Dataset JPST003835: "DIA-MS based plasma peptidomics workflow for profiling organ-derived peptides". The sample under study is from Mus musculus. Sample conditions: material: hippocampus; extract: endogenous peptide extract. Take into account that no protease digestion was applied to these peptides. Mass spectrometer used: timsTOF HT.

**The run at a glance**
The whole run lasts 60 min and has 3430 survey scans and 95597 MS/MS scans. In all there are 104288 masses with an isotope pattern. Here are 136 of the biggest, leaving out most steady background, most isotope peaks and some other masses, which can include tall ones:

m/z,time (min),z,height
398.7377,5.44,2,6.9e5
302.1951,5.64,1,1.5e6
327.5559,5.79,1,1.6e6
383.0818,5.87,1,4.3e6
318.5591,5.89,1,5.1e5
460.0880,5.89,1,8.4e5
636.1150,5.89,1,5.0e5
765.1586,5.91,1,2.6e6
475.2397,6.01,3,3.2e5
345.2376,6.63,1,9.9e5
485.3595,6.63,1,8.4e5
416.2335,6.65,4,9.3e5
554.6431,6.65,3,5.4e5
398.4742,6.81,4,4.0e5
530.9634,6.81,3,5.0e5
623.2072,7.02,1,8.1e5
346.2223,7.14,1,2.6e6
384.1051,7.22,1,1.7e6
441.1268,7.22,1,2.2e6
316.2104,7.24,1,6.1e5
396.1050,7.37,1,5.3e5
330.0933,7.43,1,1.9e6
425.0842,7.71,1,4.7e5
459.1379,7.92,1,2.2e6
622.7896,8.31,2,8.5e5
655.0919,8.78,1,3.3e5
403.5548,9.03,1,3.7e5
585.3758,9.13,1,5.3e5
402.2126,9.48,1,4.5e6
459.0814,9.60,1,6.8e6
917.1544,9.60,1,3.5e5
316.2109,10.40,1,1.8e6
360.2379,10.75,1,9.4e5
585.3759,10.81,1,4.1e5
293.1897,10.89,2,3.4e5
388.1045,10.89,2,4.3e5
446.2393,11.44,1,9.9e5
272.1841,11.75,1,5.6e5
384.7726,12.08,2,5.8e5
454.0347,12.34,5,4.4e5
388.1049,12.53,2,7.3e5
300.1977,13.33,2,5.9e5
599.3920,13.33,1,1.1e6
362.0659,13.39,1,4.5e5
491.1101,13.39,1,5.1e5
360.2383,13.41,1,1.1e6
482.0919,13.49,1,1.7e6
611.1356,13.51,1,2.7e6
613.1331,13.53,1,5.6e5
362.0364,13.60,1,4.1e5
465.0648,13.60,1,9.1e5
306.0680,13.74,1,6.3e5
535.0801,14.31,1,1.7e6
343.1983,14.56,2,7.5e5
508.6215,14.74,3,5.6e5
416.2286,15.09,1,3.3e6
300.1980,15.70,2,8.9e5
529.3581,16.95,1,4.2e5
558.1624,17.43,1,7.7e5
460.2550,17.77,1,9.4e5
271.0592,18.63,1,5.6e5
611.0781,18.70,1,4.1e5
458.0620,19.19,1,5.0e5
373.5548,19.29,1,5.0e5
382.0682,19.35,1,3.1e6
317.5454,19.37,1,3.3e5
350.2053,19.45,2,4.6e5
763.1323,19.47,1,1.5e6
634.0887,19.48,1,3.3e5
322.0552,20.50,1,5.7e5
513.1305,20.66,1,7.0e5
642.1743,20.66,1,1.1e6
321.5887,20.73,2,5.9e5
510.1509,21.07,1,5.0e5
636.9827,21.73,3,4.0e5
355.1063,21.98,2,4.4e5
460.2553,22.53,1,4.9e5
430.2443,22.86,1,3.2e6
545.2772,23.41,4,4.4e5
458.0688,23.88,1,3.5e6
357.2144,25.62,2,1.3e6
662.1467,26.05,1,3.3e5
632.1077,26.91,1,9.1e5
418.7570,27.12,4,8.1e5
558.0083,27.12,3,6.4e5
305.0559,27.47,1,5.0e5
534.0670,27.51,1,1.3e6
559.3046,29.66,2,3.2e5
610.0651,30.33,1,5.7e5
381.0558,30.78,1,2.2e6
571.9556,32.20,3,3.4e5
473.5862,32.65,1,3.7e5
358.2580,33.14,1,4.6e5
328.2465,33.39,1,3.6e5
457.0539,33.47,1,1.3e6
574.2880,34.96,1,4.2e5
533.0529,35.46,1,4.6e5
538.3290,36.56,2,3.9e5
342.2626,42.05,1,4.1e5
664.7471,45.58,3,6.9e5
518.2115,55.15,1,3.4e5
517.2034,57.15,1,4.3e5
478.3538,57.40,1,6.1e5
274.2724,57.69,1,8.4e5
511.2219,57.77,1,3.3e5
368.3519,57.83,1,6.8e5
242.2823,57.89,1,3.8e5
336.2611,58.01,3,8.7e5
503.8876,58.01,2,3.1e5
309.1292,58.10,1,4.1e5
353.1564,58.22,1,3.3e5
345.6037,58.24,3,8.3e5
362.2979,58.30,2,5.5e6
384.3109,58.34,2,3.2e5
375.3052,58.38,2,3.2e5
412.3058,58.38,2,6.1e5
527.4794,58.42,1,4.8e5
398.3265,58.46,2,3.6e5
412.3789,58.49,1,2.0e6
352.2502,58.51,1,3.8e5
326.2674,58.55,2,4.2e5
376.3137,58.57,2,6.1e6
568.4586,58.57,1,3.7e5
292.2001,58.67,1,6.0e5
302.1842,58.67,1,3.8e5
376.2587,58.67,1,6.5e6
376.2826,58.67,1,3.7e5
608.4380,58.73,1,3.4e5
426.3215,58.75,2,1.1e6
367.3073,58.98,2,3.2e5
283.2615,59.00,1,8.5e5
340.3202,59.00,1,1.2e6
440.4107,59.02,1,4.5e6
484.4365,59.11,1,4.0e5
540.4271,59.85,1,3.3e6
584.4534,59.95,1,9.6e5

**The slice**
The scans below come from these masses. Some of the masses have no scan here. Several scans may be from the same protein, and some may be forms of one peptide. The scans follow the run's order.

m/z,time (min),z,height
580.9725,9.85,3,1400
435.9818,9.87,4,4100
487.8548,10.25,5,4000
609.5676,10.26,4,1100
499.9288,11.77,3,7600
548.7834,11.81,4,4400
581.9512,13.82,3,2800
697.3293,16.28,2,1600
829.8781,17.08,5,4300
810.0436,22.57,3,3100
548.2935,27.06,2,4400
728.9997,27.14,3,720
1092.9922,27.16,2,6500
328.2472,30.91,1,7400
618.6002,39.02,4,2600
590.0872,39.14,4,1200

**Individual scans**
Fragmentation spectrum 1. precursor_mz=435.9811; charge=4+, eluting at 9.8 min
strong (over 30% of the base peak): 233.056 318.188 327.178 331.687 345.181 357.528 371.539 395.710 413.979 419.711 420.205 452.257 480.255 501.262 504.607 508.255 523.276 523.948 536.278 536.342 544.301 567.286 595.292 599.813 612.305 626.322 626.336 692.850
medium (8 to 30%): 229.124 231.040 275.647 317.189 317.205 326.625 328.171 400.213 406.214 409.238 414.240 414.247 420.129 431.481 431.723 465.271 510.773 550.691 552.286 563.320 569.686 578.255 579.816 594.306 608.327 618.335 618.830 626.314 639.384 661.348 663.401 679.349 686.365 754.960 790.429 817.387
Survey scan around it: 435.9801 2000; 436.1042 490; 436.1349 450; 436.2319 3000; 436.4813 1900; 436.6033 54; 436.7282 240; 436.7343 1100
Proposed sequence: SRTYSKDLFERKPN [0.90]
Source protein: Receptor-type tyrosine-protein phosphatase N2 (Ptprn2, P80560)
What each peak is: y6 = 790.43, y6(2+) = 395.71, y7(2+) = 452.26, b3 = 345.18, b4 = 508.26, b5 = 595.29, b7(2+) = 419.71, b12(3+) = 504.61, y5-NH3 = 626.32, y8-NH3(2+) = 501.26, y10-H2O(2+) = 608.33, b3-H2O = 327.18, b5-NH3 = 578.26, a3 = 317.19, precursor-H2O(4+) = 431.48, precursor-NH3(4+) = 431.72, internal ERK = 414.25

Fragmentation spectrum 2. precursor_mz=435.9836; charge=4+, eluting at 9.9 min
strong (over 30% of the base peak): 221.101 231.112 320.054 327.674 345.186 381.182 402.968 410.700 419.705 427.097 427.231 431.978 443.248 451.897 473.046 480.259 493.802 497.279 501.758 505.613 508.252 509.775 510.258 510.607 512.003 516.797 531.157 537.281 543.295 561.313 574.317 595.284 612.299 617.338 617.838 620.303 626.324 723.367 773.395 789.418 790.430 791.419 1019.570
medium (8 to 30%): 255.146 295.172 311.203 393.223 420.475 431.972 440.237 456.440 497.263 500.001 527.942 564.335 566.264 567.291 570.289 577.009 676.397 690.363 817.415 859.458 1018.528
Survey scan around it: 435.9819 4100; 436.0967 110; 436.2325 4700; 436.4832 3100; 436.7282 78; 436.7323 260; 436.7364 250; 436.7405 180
The same precursor as scan 1 and at about the same time. Shared peaks include scan 1's b3, b4, b5, b7(2+) and y6.
Proposed sequence: SRTYSKDLFERKPN [0.90]
Source protein: Receptor-type tyrosine-protein phosphatase N2 (Ptprn2, P80560)
What each peak is: y6 = 790.43, y8 = 1018.53, y8(2+) = 509.78, y10(2+) = 617.34, b3 = 345.19, b4 = 508.25, b5 = 595.28, b6 = 723.37, b7(2+) = 419.71, y4-NH3 = 497.28, y5-NH3 = 626.32, y6-NH3 = 773.40, y7-H2O(2+) = 443.25, y11-NH3(2+) = 690.36, b7-H2O(2+) = 410.70, a4 = 480.26, a5 = 567.29, internal FERK = 561.31, y10(2+) isotope = 617.84

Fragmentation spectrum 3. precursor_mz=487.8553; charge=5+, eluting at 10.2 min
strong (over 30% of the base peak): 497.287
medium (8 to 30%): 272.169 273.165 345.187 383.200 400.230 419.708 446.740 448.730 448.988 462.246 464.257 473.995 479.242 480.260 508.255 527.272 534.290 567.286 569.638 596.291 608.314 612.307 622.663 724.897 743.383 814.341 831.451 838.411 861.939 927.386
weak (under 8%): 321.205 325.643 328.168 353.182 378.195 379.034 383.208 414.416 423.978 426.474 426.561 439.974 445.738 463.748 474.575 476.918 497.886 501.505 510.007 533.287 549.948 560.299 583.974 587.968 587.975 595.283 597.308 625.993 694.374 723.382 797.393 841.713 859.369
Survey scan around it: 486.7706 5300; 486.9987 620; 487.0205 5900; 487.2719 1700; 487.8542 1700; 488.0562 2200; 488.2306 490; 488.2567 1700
Relative to scan 2, the neutral mass is about 694.33 Da heavier. The peaks in common include scan 2's b3, b4, b5, b6 and b7(2+).
Proposed sequence: SRTYSKDLFERKPNSEPQPR [0.90]
Source protein: Receptor-type tyrosine-protein phosphatase N2 (Ptprn2, P80560)
What each peak is: y2 = 272.17, y3 = 400.23, y4 = 497.29, y13(3+) = 533.29, b3 = 345.19, b4 = 508.26, b5 = 595.28, b6 = 723.38, b7 = 838.41, b7(2+) = 419.71, b14(2+) = 861.94, y3-NH3 = 383.20, y4-NH3 = 480.26, y5-H2O = 608.31, b3-NH3 = 328.17, b6-H2O(2+) = 353.18, a5 = 567.29

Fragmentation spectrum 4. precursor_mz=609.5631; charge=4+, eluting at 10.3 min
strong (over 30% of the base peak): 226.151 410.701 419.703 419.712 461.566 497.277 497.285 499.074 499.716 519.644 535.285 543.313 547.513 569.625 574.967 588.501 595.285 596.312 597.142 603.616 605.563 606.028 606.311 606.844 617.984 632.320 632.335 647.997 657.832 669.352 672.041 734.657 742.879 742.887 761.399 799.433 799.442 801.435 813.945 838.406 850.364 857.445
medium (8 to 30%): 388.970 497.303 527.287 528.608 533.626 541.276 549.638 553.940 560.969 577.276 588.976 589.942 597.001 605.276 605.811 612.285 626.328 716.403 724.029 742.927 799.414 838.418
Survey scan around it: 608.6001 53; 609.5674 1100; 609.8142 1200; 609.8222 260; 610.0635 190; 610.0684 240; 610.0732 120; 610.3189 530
The same neutral mass as scan 3, in a different charge state and at about the same time. Recurring here: that scan's b5, b7, b7(2+) and y4.
Proposed sequence: SRTYSKDLFERKPNSEPQPR [0.90]
Source protein: Receptor-type tyrosine-protein phosphatase N2 (Ptprn2, P80560)
What each peak is: y4 = 497.29, y5 = 626.33, y11(2+) = 669.35, y12(2+) = 742.89, y13(2+) = 799.43, b5 = 595.29, b7 = 838.41, b7(2+) = 419.70, b14(3+) = 574.97, y10-NH3(2+) = 596.31, b5-H2O = 577.28, b7-H2O(2+) = 410.70, b9-NH3(2+) = 541.28

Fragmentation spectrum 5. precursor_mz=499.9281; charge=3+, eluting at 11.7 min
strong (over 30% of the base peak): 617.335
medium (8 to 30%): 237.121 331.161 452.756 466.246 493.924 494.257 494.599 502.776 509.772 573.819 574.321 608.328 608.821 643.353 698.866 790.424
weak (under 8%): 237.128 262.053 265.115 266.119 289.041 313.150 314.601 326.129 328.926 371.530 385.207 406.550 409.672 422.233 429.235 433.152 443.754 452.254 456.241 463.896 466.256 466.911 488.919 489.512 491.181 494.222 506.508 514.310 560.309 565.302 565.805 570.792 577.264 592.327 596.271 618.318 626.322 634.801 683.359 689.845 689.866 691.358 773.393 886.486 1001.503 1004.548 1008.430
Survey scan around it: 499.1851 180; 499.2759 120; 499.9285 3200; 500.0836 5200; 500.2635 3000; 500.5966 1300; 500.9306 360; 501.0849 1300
Against scan 1, this peptide measures about 243.13 Da lighter. The peaks in common include scan 1's y6 and y7(2+). Moved by the same mass: that scan's b4 to 265.12 (b2 here).
Proposed sequence: TYSKDLFERKPN [0.99]
Source protein: Receptor-type tyrosine-protein phosphatase N2 (Ptprn2, P80560)
What each peak is: y4 = 514.31, y5 = 643.35, y6 = 790.42, y7(2+) = 452.25, y8(2+) = 509.77, y9(2+) = 573.82, y10(2+) = 617.34, y11(2+) = 698.87, y11(3+) = 466.25, b2 = 265.12, b9(2+) = 570.79, b11(2+) = 683.36, y5-NH3 = 626.32, y6-NH3 = 773.39, y7-NH3 = 886.49, y8-NH3 = 1001.50, y9-NH3(2+) = 565.30, y10-H2O(2+) = 608.33, y10-NH3(2+) = 608.82, y11-H2O(2+) = 689.87, b5-H2O = 577.26, a2 = 237.12, precursor-H2O(3+) = 493.92, precursor-NH3(3+) = 494.26, internal SKD-H2O = 313.15, internal SKD = 331.16, internal YSKD = 494.22, y9(2+) isotope = 574.32

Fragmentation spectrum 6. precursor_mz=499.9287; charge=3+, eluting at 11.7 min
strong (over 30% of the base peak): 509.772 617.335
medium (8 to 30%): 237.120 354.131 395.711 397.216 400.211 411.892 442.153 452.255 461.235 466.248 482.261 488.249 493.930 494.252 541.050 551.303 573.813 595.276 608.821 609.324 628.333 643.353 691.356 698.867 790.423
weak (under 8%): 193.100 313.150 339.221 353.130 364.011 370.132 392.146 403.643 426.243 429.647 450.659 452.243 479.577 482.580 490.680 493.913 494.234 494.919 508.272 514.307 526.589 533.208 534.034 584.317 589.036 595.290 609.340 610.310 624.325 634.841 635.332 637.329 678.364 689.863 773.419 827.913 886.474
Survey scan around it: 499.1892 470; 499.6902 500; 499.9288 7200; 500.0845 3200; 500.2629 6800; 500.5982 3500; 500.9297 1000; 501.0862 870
The same precursor as scan 5 and at about the same time. Recurring here: scan 5's y5, y6, y7(2+), y8(2+), y9(2+), y10(2+), y11(2+) and y11(3+).
Proposed sequence: TYSKDLFERKPN [0.99]
Source protein: Receptor-type tyrosine-protein phosphatase N2 (Ptprn2, P80560)
What each peak is: y4 = 514.31, y5 = 643.35, y6 = 790.42, y6(2+) = 395.71, y7(2+) = 452.26, y8(2+) = 509.77, y9(2+) = 573.81, y10(2+) = 617.34, y10(3+) = 411.89, y11(2+) = 698.87, y11(3+) = 466.25, b5 = 595.28, b10(2+) = 634.84, y7-NH3 = 886.47, y10-NH3(2+) = 608.82, y11-H2O(2+) = 689.86, a2 = 237.12, precursor-H2O(3+) = 493.93, precursor-NH3(3+) = 494.25, y10-NH3(2+) isotope = 609.32

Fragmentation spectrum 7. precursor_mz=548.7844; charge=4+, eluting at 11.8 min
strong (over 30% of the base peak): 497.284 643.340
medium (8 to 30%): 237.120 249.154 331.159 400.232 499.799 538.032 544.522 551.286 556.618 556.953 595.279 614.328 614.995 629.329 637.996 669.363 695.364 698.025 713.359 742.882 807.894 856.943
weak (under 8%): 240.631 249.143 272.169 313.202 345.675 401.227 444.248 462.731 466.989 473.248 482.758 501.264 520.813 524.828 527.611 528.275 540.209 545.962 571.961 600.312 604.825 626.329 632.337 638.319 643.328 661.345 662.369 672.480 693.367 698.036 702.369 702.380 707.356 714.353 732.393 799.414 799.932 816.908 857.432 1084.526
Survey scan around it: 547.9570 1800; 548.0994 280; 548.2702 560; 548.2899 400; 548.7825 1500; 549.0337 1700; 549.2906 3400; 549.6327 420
Compared with scan 4, the neutral mass is about 243.11 Da lighter. Shared peaks include scan 4's y4, y5, y12(2+) and y13(2+). Shifted by that mass: that scan's b7 to 595.28 (b5 here).
Proposed sequence: TYSKDLFERKPNSEPQPR [0.99]
Source protein: Receptor-type tyrosine-protein phosphatase N2 (Ptprn2, P80560)
What each peak is: y2 = 272.17, y3 = 400.23, y4 = 497.28, y4(2+) = 249.14, y5 = 626.33, y6 = 713.36, y8(2+) = 462.73, y10(2+) = 604.83, y12(2+) = 742.88, y13(2+) = 799.41, y14(2+) = 856.94, y15(3+) = 614.33, y16(3+) = 643.34, y16(4+) = 482.76, b4(2+) = 240.63, b5 = 595.28, b6-H2O(2+) = 345.68, a2 = 237.12, precursor-NH3(4+) = 544.52, internal SKD = 331.16, internal SKDL = 444.25

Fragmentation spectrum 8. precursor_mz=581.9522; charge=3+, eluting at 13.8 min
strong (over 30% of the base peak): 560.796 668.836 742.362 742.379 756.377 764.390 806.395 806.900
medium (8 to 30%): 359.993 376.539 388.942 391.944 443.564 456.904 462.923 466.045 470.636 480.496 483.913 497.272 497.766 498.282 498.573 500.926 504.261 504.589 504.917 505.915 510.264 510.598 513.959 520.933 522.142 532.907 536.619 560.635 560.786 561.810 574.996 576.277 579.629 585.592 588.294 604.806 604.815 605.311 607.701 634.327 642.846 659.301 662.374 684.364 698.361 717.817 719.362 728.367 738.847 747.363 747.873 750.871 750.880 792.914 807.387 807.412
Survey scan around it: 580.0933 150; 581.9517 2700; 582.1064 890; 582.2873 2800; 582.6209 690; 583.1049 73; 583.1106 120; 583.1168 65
Proposed sequence: SEPQPRRLEDQFQN [0.90]
Source protein: Receptor-type tyrosine-protein phosphatase N2 (Ptprn2, P80560)
What each peak is: y12(2+) = 764.39, b10(2+) = 604.81, b11(2+) = 668.84, b12(2+) = 742.36, b13(2+) = 806.40, precursor-NH3(3+) = 576.28, b10(2+) isotope = 605.31, b13(2+) isotope = 806.90

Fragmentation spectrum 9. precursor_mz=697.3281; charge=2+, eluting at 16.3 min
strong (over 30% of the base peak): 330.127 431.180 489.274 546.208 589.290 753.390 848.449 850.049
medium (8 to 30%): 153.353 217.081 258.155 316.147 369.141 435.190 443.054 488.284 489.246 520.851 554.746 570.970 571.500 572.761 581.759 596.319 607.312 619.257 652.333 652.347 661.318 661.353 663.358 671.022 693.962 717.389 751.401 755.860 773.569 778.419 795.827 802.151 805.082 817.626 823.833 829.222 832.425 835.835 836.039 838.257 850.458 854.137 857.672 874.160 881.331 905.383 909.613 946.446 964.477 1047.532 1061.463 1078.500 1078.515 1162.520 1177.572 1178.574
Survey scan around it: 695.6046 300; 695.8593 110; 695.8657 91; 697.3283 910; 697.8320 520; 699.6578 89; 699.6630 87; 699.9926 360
Proposed sequence: SEVDDPVYKEVN [0.99]
Source protein: Receptor-type tyrosine-protein phosphatase N2 (Ptprn2, P80560)
What each peak is: y4 = 489.27, y5 = 652.33, y6 = 751.40, y7 = 848.45, y9 = 1078.50, y10 = 1177.57, y10(2+) = 589.29, b2 = 217.08, b3 = 316.15, b4 = 431.18, b5 = 546.21, b8 = 905.38, b10 = 1162.52, b10(2+) = 581.76, y8-NH3 = 946.45, y9-NH3 = 1061.46, b10-H2O(2+) = 572.76, internal VDD = 330.13, internal PVYK = 488.28, y10 isotope = 1178.57

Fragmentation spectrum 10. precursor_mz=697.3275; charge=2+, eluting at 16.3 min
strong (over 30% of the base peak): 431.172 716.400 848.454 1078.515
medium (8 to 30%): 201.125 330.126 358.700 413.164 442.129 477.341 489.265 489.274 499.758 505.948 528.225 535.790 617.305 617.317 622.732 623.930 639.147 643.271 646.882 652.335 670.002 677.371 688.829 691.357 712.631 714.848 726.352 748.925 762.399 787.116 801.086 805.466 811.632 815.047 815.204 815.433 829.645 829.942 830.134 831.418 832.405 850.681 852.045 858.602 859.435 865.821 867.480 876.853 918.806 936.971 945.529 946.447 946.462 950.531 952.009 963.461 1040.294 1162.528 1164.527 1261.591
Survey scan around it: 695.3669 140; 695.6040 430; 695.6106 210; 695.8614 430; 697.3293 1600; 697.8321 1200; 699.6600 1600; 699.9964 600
Same precursor as scan 9 and at about the same time. Shared peaks include that scan's b4, b10, y4, y5, y7 and y9.
Proposed sequence: SEVDDPVYKEVN [0.99]
Source protein: Receptor-type tyrosine-protein phosphatase N2 (Ptprn2, P80560)
What each peak is: y4 = 489.27, y5 = 652.34, y7 = 848.45, y8 = 963.46, y9 = 1078.52, b4 = 431.17, b10 = 1162.53, b11 = 1261.59, y7-NH3 = 831.42, y8-NH3 = 946.45, b4-H2O = 413.16, internal PVYKEV = 716.40

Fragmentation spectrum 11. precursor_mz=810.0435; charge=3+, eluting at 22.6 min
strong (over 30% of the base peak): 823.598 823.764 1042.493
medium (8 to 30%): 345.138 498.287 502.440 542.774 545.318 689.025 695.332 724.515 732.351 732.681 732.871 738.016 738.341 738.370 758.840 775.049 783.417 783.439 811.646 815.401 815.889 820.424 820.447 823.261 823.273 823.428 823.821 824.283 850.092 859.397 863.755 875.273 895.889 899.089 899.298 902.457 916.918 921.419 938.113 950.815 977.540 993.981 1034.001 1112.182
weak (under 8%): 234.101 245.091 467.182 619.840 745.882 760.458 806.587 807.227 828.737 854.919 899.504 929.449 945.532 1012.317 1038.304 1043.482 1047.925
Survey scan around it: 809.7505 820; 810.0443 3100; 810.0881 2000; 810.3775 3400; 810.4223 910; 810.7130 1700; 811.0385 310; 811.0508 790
Proposed sequence: SEQPEEVLSSEEETAGVEHVRS [0.90]
Source protein: Receptor-type tyrosine-protein phosphatase N2 (Ptprn2, P80560)
What each peak is: y4 = 498.29, y7 = 783.42, y10(2+) = 542.77, y14(2+) = 758.84, y15(2+) = 815.40, y17(2+) = 929.45, y18(2+) = 993.98, y19(2+) = 1042.49, y19(3+) = 695.33, y20(3+) = 738.02, b3 = 345.14

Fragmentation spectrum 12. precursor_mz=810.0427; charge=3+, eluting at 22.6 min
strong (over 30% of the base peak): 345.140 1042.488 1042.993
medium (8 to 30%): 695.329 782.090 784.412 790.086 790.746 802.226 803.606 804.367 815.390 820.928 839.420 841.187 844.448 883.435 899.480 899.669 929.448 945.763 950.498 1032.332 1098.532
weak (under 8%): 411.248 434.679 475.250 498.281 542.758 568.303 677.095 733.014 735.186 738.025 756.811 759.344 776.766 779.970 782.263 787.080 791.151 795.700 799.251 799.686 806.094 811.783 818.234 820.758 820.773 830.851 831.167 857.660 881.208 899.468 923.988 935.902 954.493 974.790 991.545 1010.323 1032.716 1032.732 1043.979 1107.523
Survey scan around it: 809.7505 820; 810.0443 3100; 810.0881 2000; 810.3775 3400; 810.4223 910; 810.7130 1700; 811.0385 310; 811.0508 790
Same precursor as scan 11 and at about the same time. Recurring here: that scan's b3, y4, y15(2+), y17(2+), y19(2+) and y19(3+).
Proposed sequence: SEQPEEVLSSEEETAGVEHVRS [0.60]
Source protein: Receptor-type tyrosine-protein phosphatase N2 (Ptprn2, P80560), if the peptide is right
What each peak is: y4 = 498.28, y15(2+) = 815.39, y17(2+) = 929.45, y19(2+) = 1042.49, y19(3+) = 695.33, b3 = 345.14, precursor-NH3(3+) = 804.37, y19(2+) isotope = 1042.99

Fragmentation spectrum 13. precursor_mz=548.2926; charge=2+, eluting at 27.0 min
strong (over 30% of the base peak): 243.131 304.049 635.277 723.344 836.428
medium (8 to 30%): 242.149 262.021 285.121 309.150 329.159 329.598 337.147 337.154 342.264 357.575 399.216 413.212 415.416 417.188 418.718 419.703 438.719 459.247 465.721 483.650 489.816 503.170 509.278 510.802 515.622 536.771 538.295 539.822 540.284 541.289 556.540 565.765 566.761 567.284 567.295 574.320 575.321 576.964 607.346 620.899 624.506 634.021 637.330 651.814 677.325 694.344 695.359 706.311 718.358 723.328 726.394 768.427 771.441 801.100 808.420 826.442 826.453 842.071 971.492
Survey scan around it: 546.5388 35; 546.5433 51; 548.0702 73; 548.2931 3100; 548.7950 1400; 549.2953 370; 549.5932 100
Proposed sequence: AAQGPPSGGLQL [0.90]
Source protein: Receptor-type tyrosine-protein phosphatase N2 (Ptprn2, P80560)
What each peak is: y6 = 574.32, y8 = 768.43, b9 = 723.34, b10 = 836.43, y2-H2O = 242.15, y2-NH3 = 243.13, y9-NH3 = 808.42, b9-NH3 = 706.31

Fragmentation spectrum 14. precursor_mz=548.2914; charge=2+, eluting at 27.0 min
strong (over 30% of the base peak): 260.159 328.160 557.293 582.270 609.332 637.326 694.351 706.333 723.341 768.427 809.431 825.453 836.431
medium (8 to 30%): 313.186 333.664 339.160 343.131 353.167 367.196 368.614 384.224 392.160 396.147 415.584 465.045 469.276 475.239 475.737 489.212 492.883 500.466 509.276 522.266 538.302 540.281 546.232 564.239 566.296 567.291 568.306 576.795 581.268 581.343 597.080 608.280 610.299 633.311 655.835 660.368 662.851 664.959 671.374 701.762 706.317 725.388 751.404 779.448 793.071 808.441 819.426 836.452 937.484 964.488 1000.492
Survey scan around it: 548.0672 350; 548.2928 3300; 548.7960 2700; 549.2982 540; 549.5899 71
The same precursor as scan 13 and at about the same time. Shared peaks include scan 13's b9, b10 and y8.
Proposed sequence: AAQGPPSGGLQL [0.99]
Source protein: Receptor-type tyrosine-protein phosphatase N2 (Ptprn2, P80560)
What each peak is: y2 = 260.16, y7 = 671.37, y8 = 768.43, y9 = 825.45, b4 = 328.16, b6 = 522.27, b9 = 723.34, b10 = 836.43, b11 = 964.49, y6-NH3 = 557.29, y8-NH3 = 751.40, b9-NH3 = 706.32, internal PPSGGL = 509.28, internal PSGGLQ = 540.28

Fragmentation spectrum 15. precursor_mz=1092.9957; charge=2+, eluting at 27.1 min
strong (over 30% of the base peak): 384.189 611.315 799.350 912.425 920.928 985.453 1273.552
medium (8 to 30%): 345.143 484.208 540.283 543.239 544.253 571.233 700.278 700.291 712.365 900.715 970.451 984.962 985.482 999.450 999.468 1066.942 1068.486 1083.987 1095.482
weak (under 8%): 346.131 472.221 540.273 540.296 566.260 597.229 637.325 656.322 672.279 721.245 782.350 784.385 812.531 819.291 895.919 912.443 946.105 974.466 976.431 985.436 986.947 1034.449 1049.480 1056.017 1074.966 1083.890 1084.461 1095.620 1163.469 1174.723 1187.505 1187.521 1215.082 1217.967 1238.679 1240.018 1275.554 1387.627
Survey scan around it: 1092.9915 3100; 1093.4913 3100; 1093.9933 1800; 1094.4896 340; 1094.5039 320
Against scan 11, the neutral mass is about 243.13 Da lighter. Shared peaks include scan 11's b3. Moved by the same mass, divided by the ion's charge: that scan's y7 to 540.27 (y5 here), y19(2+) to 920.93 (y17(2+) here).
Proposed sequence: SEQPEEVLSSEEETAGVEHV [0.99]
Source protein: Receptor-type tyrosine-protein phosphatase N2 (Ptprn2, P80560)
What each peak is: y3 = 384.19, y5 = 540.27, y6 = 611.32, y7 = 712.37, y9 = 970.45, y12 = 1273.55, y17(2+) = 920.93, y18(2+) = 984.96, y19(2+) = 1049.48, b3 = 345.14, b5 = 571.23, b6 = 700.28, b7 = 799.35, b8 = 912.43, b9 = 999.47, b19(2+) = 1034.45, y18-NH3(2+) = 976.43, b10-H2O = 1068.49, a5 = 543.24, precursor-H2O(2+) = 1083.99, internal EQPE = 484.21

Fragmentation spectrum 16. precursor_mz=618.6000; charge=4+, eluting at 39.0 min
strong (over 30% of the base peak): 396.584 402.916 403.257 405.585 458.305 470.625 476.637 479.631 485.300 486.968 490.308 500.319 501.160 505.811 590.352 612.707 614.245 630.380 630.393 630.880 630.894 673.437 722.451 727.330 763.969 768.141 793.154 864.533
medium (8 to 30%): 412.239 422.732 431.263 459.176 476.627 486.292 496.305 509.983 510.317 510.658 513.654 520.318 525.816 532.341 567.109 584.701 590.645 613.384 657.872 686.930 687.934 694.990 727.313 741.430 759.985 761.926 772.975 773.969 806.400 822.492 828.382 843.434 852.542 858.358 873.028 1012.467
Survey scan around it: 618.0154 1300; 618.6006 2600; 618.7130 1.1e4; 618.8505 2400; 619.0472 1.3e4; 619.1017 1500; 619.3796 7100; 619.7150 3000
Proposed sequence: GGGRPKGRLVAPLLATVTILDDDH [0.90]
Source protein: Sodium/calcium exchanger 2 (Slc8a2, Q8K596)
What each peak is: y4 = 501.16, y5 = 614.25, y6 = 727.33, y7 = 828.38, b13(2+) = 630.39, b14(2+) = 686.93, b15(2+) = 722.45, b16(2+) = 772.98, b17(2+) = 822.49, b18(2+) = 873.03, b9-H2O(2+) = 431.26, b16-H2O(2+) = 763.97, b18-NH3(2+) = 864.53, internal LDDD = 459.18, b13(2+) isotope = 630.89

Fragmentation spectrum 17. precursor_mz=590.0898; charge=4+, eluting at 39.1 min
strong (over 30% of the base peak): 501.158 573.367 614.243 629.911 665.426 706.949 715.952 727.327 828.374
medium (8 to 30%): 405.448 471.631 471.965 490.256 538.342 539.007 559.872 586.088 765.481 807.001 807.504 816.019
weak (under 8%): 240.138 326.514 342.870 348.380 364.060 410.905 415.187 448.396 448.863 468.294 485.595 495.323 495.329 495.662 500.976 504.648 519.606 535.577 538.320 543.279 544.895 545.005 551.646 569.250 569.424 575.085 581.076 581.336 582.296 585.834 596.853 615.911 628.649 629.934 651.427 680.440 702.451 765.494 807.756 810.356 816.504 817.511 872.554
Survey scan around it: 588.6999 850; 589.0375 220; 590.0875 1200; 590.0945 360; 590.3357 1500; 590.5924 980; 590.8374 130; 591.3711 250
Relative to scan 16, the neutral mass is about 114.04 Da lighter. Shared peaks include that scan's y4, y5, y6 and y7. Moved by the same mass, divided by the ion's charge: that scan's b13(2+) to 573.37 (b11(2+) here), b14(2+) to 629.91 (b12(2+) here), b15(2+) to 665.43 (b13(2+) here), b16(2+) to 715.95 (b14(2+) here), b18(2+) to 816.02 (b16(2+) here).
Proposed sequence: GRPKGRLVAPLLATVTILDDDH [0.90]
Source protein: Sodium/calcium exchanger 2 (Slc8a2, Q8K596)
What each peak is: y4 = 501.16, y5 = 614.24, y6 = 727.33, y7 = 828.37, b7 = 765.48, b9(2+) = 468.29, b11(2+) = 573.37, b12(2+) = 629.91, b13(2+) = 665.43, b14(2+) = 715.95, b16(2+) = 816.02, b17(2+) = 872.55, y7-H2O = 810.36, b5-NH3(2+) = 240.14, b14-H2O(2+) = 706.95, b16-H2O(2+) = 807.00, b16-NH3(2+) = 807.50, precursor-NH3(4+) = 585.83, internal PKGRLV = 651.43

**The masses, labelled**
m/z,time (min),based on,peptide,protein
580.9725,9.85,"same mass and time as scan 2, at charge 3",SRTYSKDLFERKPN,Ptprn2
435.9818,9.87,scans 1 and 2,SRTYSKDLFERKPN,Ptprn2
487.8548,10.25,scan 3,SRTYSKDLFERKPNSEPQPR,Ptprn2
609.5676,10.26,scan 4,SRTYSKDLFERKPNSEPQPR,Ptprn2
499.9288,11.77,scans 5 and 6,TYSKDLFERKPN,Ptprn2
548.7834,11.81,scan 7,TYSKDLFERKPNSEPQPR,Ptprn2
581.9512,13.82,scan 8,SEPQPRRLEDQFQN,Ptprn2
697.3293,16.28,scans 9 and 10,SEVDDPVYKEVN,Ptprn2
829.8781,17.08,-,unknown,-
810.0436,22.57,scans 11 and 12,SEQPEEVLSSEEETAGVEHVRS,Ptprn2
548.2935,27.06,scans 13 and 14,AAQGPPSGGLQL,Ptprn2
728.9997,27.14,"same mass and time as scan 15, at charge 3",SEQPEEVLSSEEETAGVEHV,Ptprn2
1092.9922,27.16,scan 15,SEQPEEVLSSEEETAGVEHV,Ptprn2
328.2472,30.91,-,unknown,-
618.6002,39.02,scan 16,GGGRPKGRLVAPLLATVTILDDDH,Slc8a2
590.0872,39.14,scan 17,GRPKGRLVAPLLATVTILDDDH,Slc8a2

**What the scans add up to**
- Scans 1, 2, 3, 4, 5, 6, 7, 8, 9, 10, 11, 13, 14 and 15: 9 peptides of Receptor-type tyrosine-protein phosphatase N2 (Ptprn2, P80560). These scans cover residues 368-379, 414-462 and 477-488 of its 1001 residues. Scan 12 may belong here too.
- Scans 16 and 17: 2 peptides of Sodium/calcium exchanger 2 (Slc8a2, Q8K596). These scans cover residues 498-521 of its 921 residues.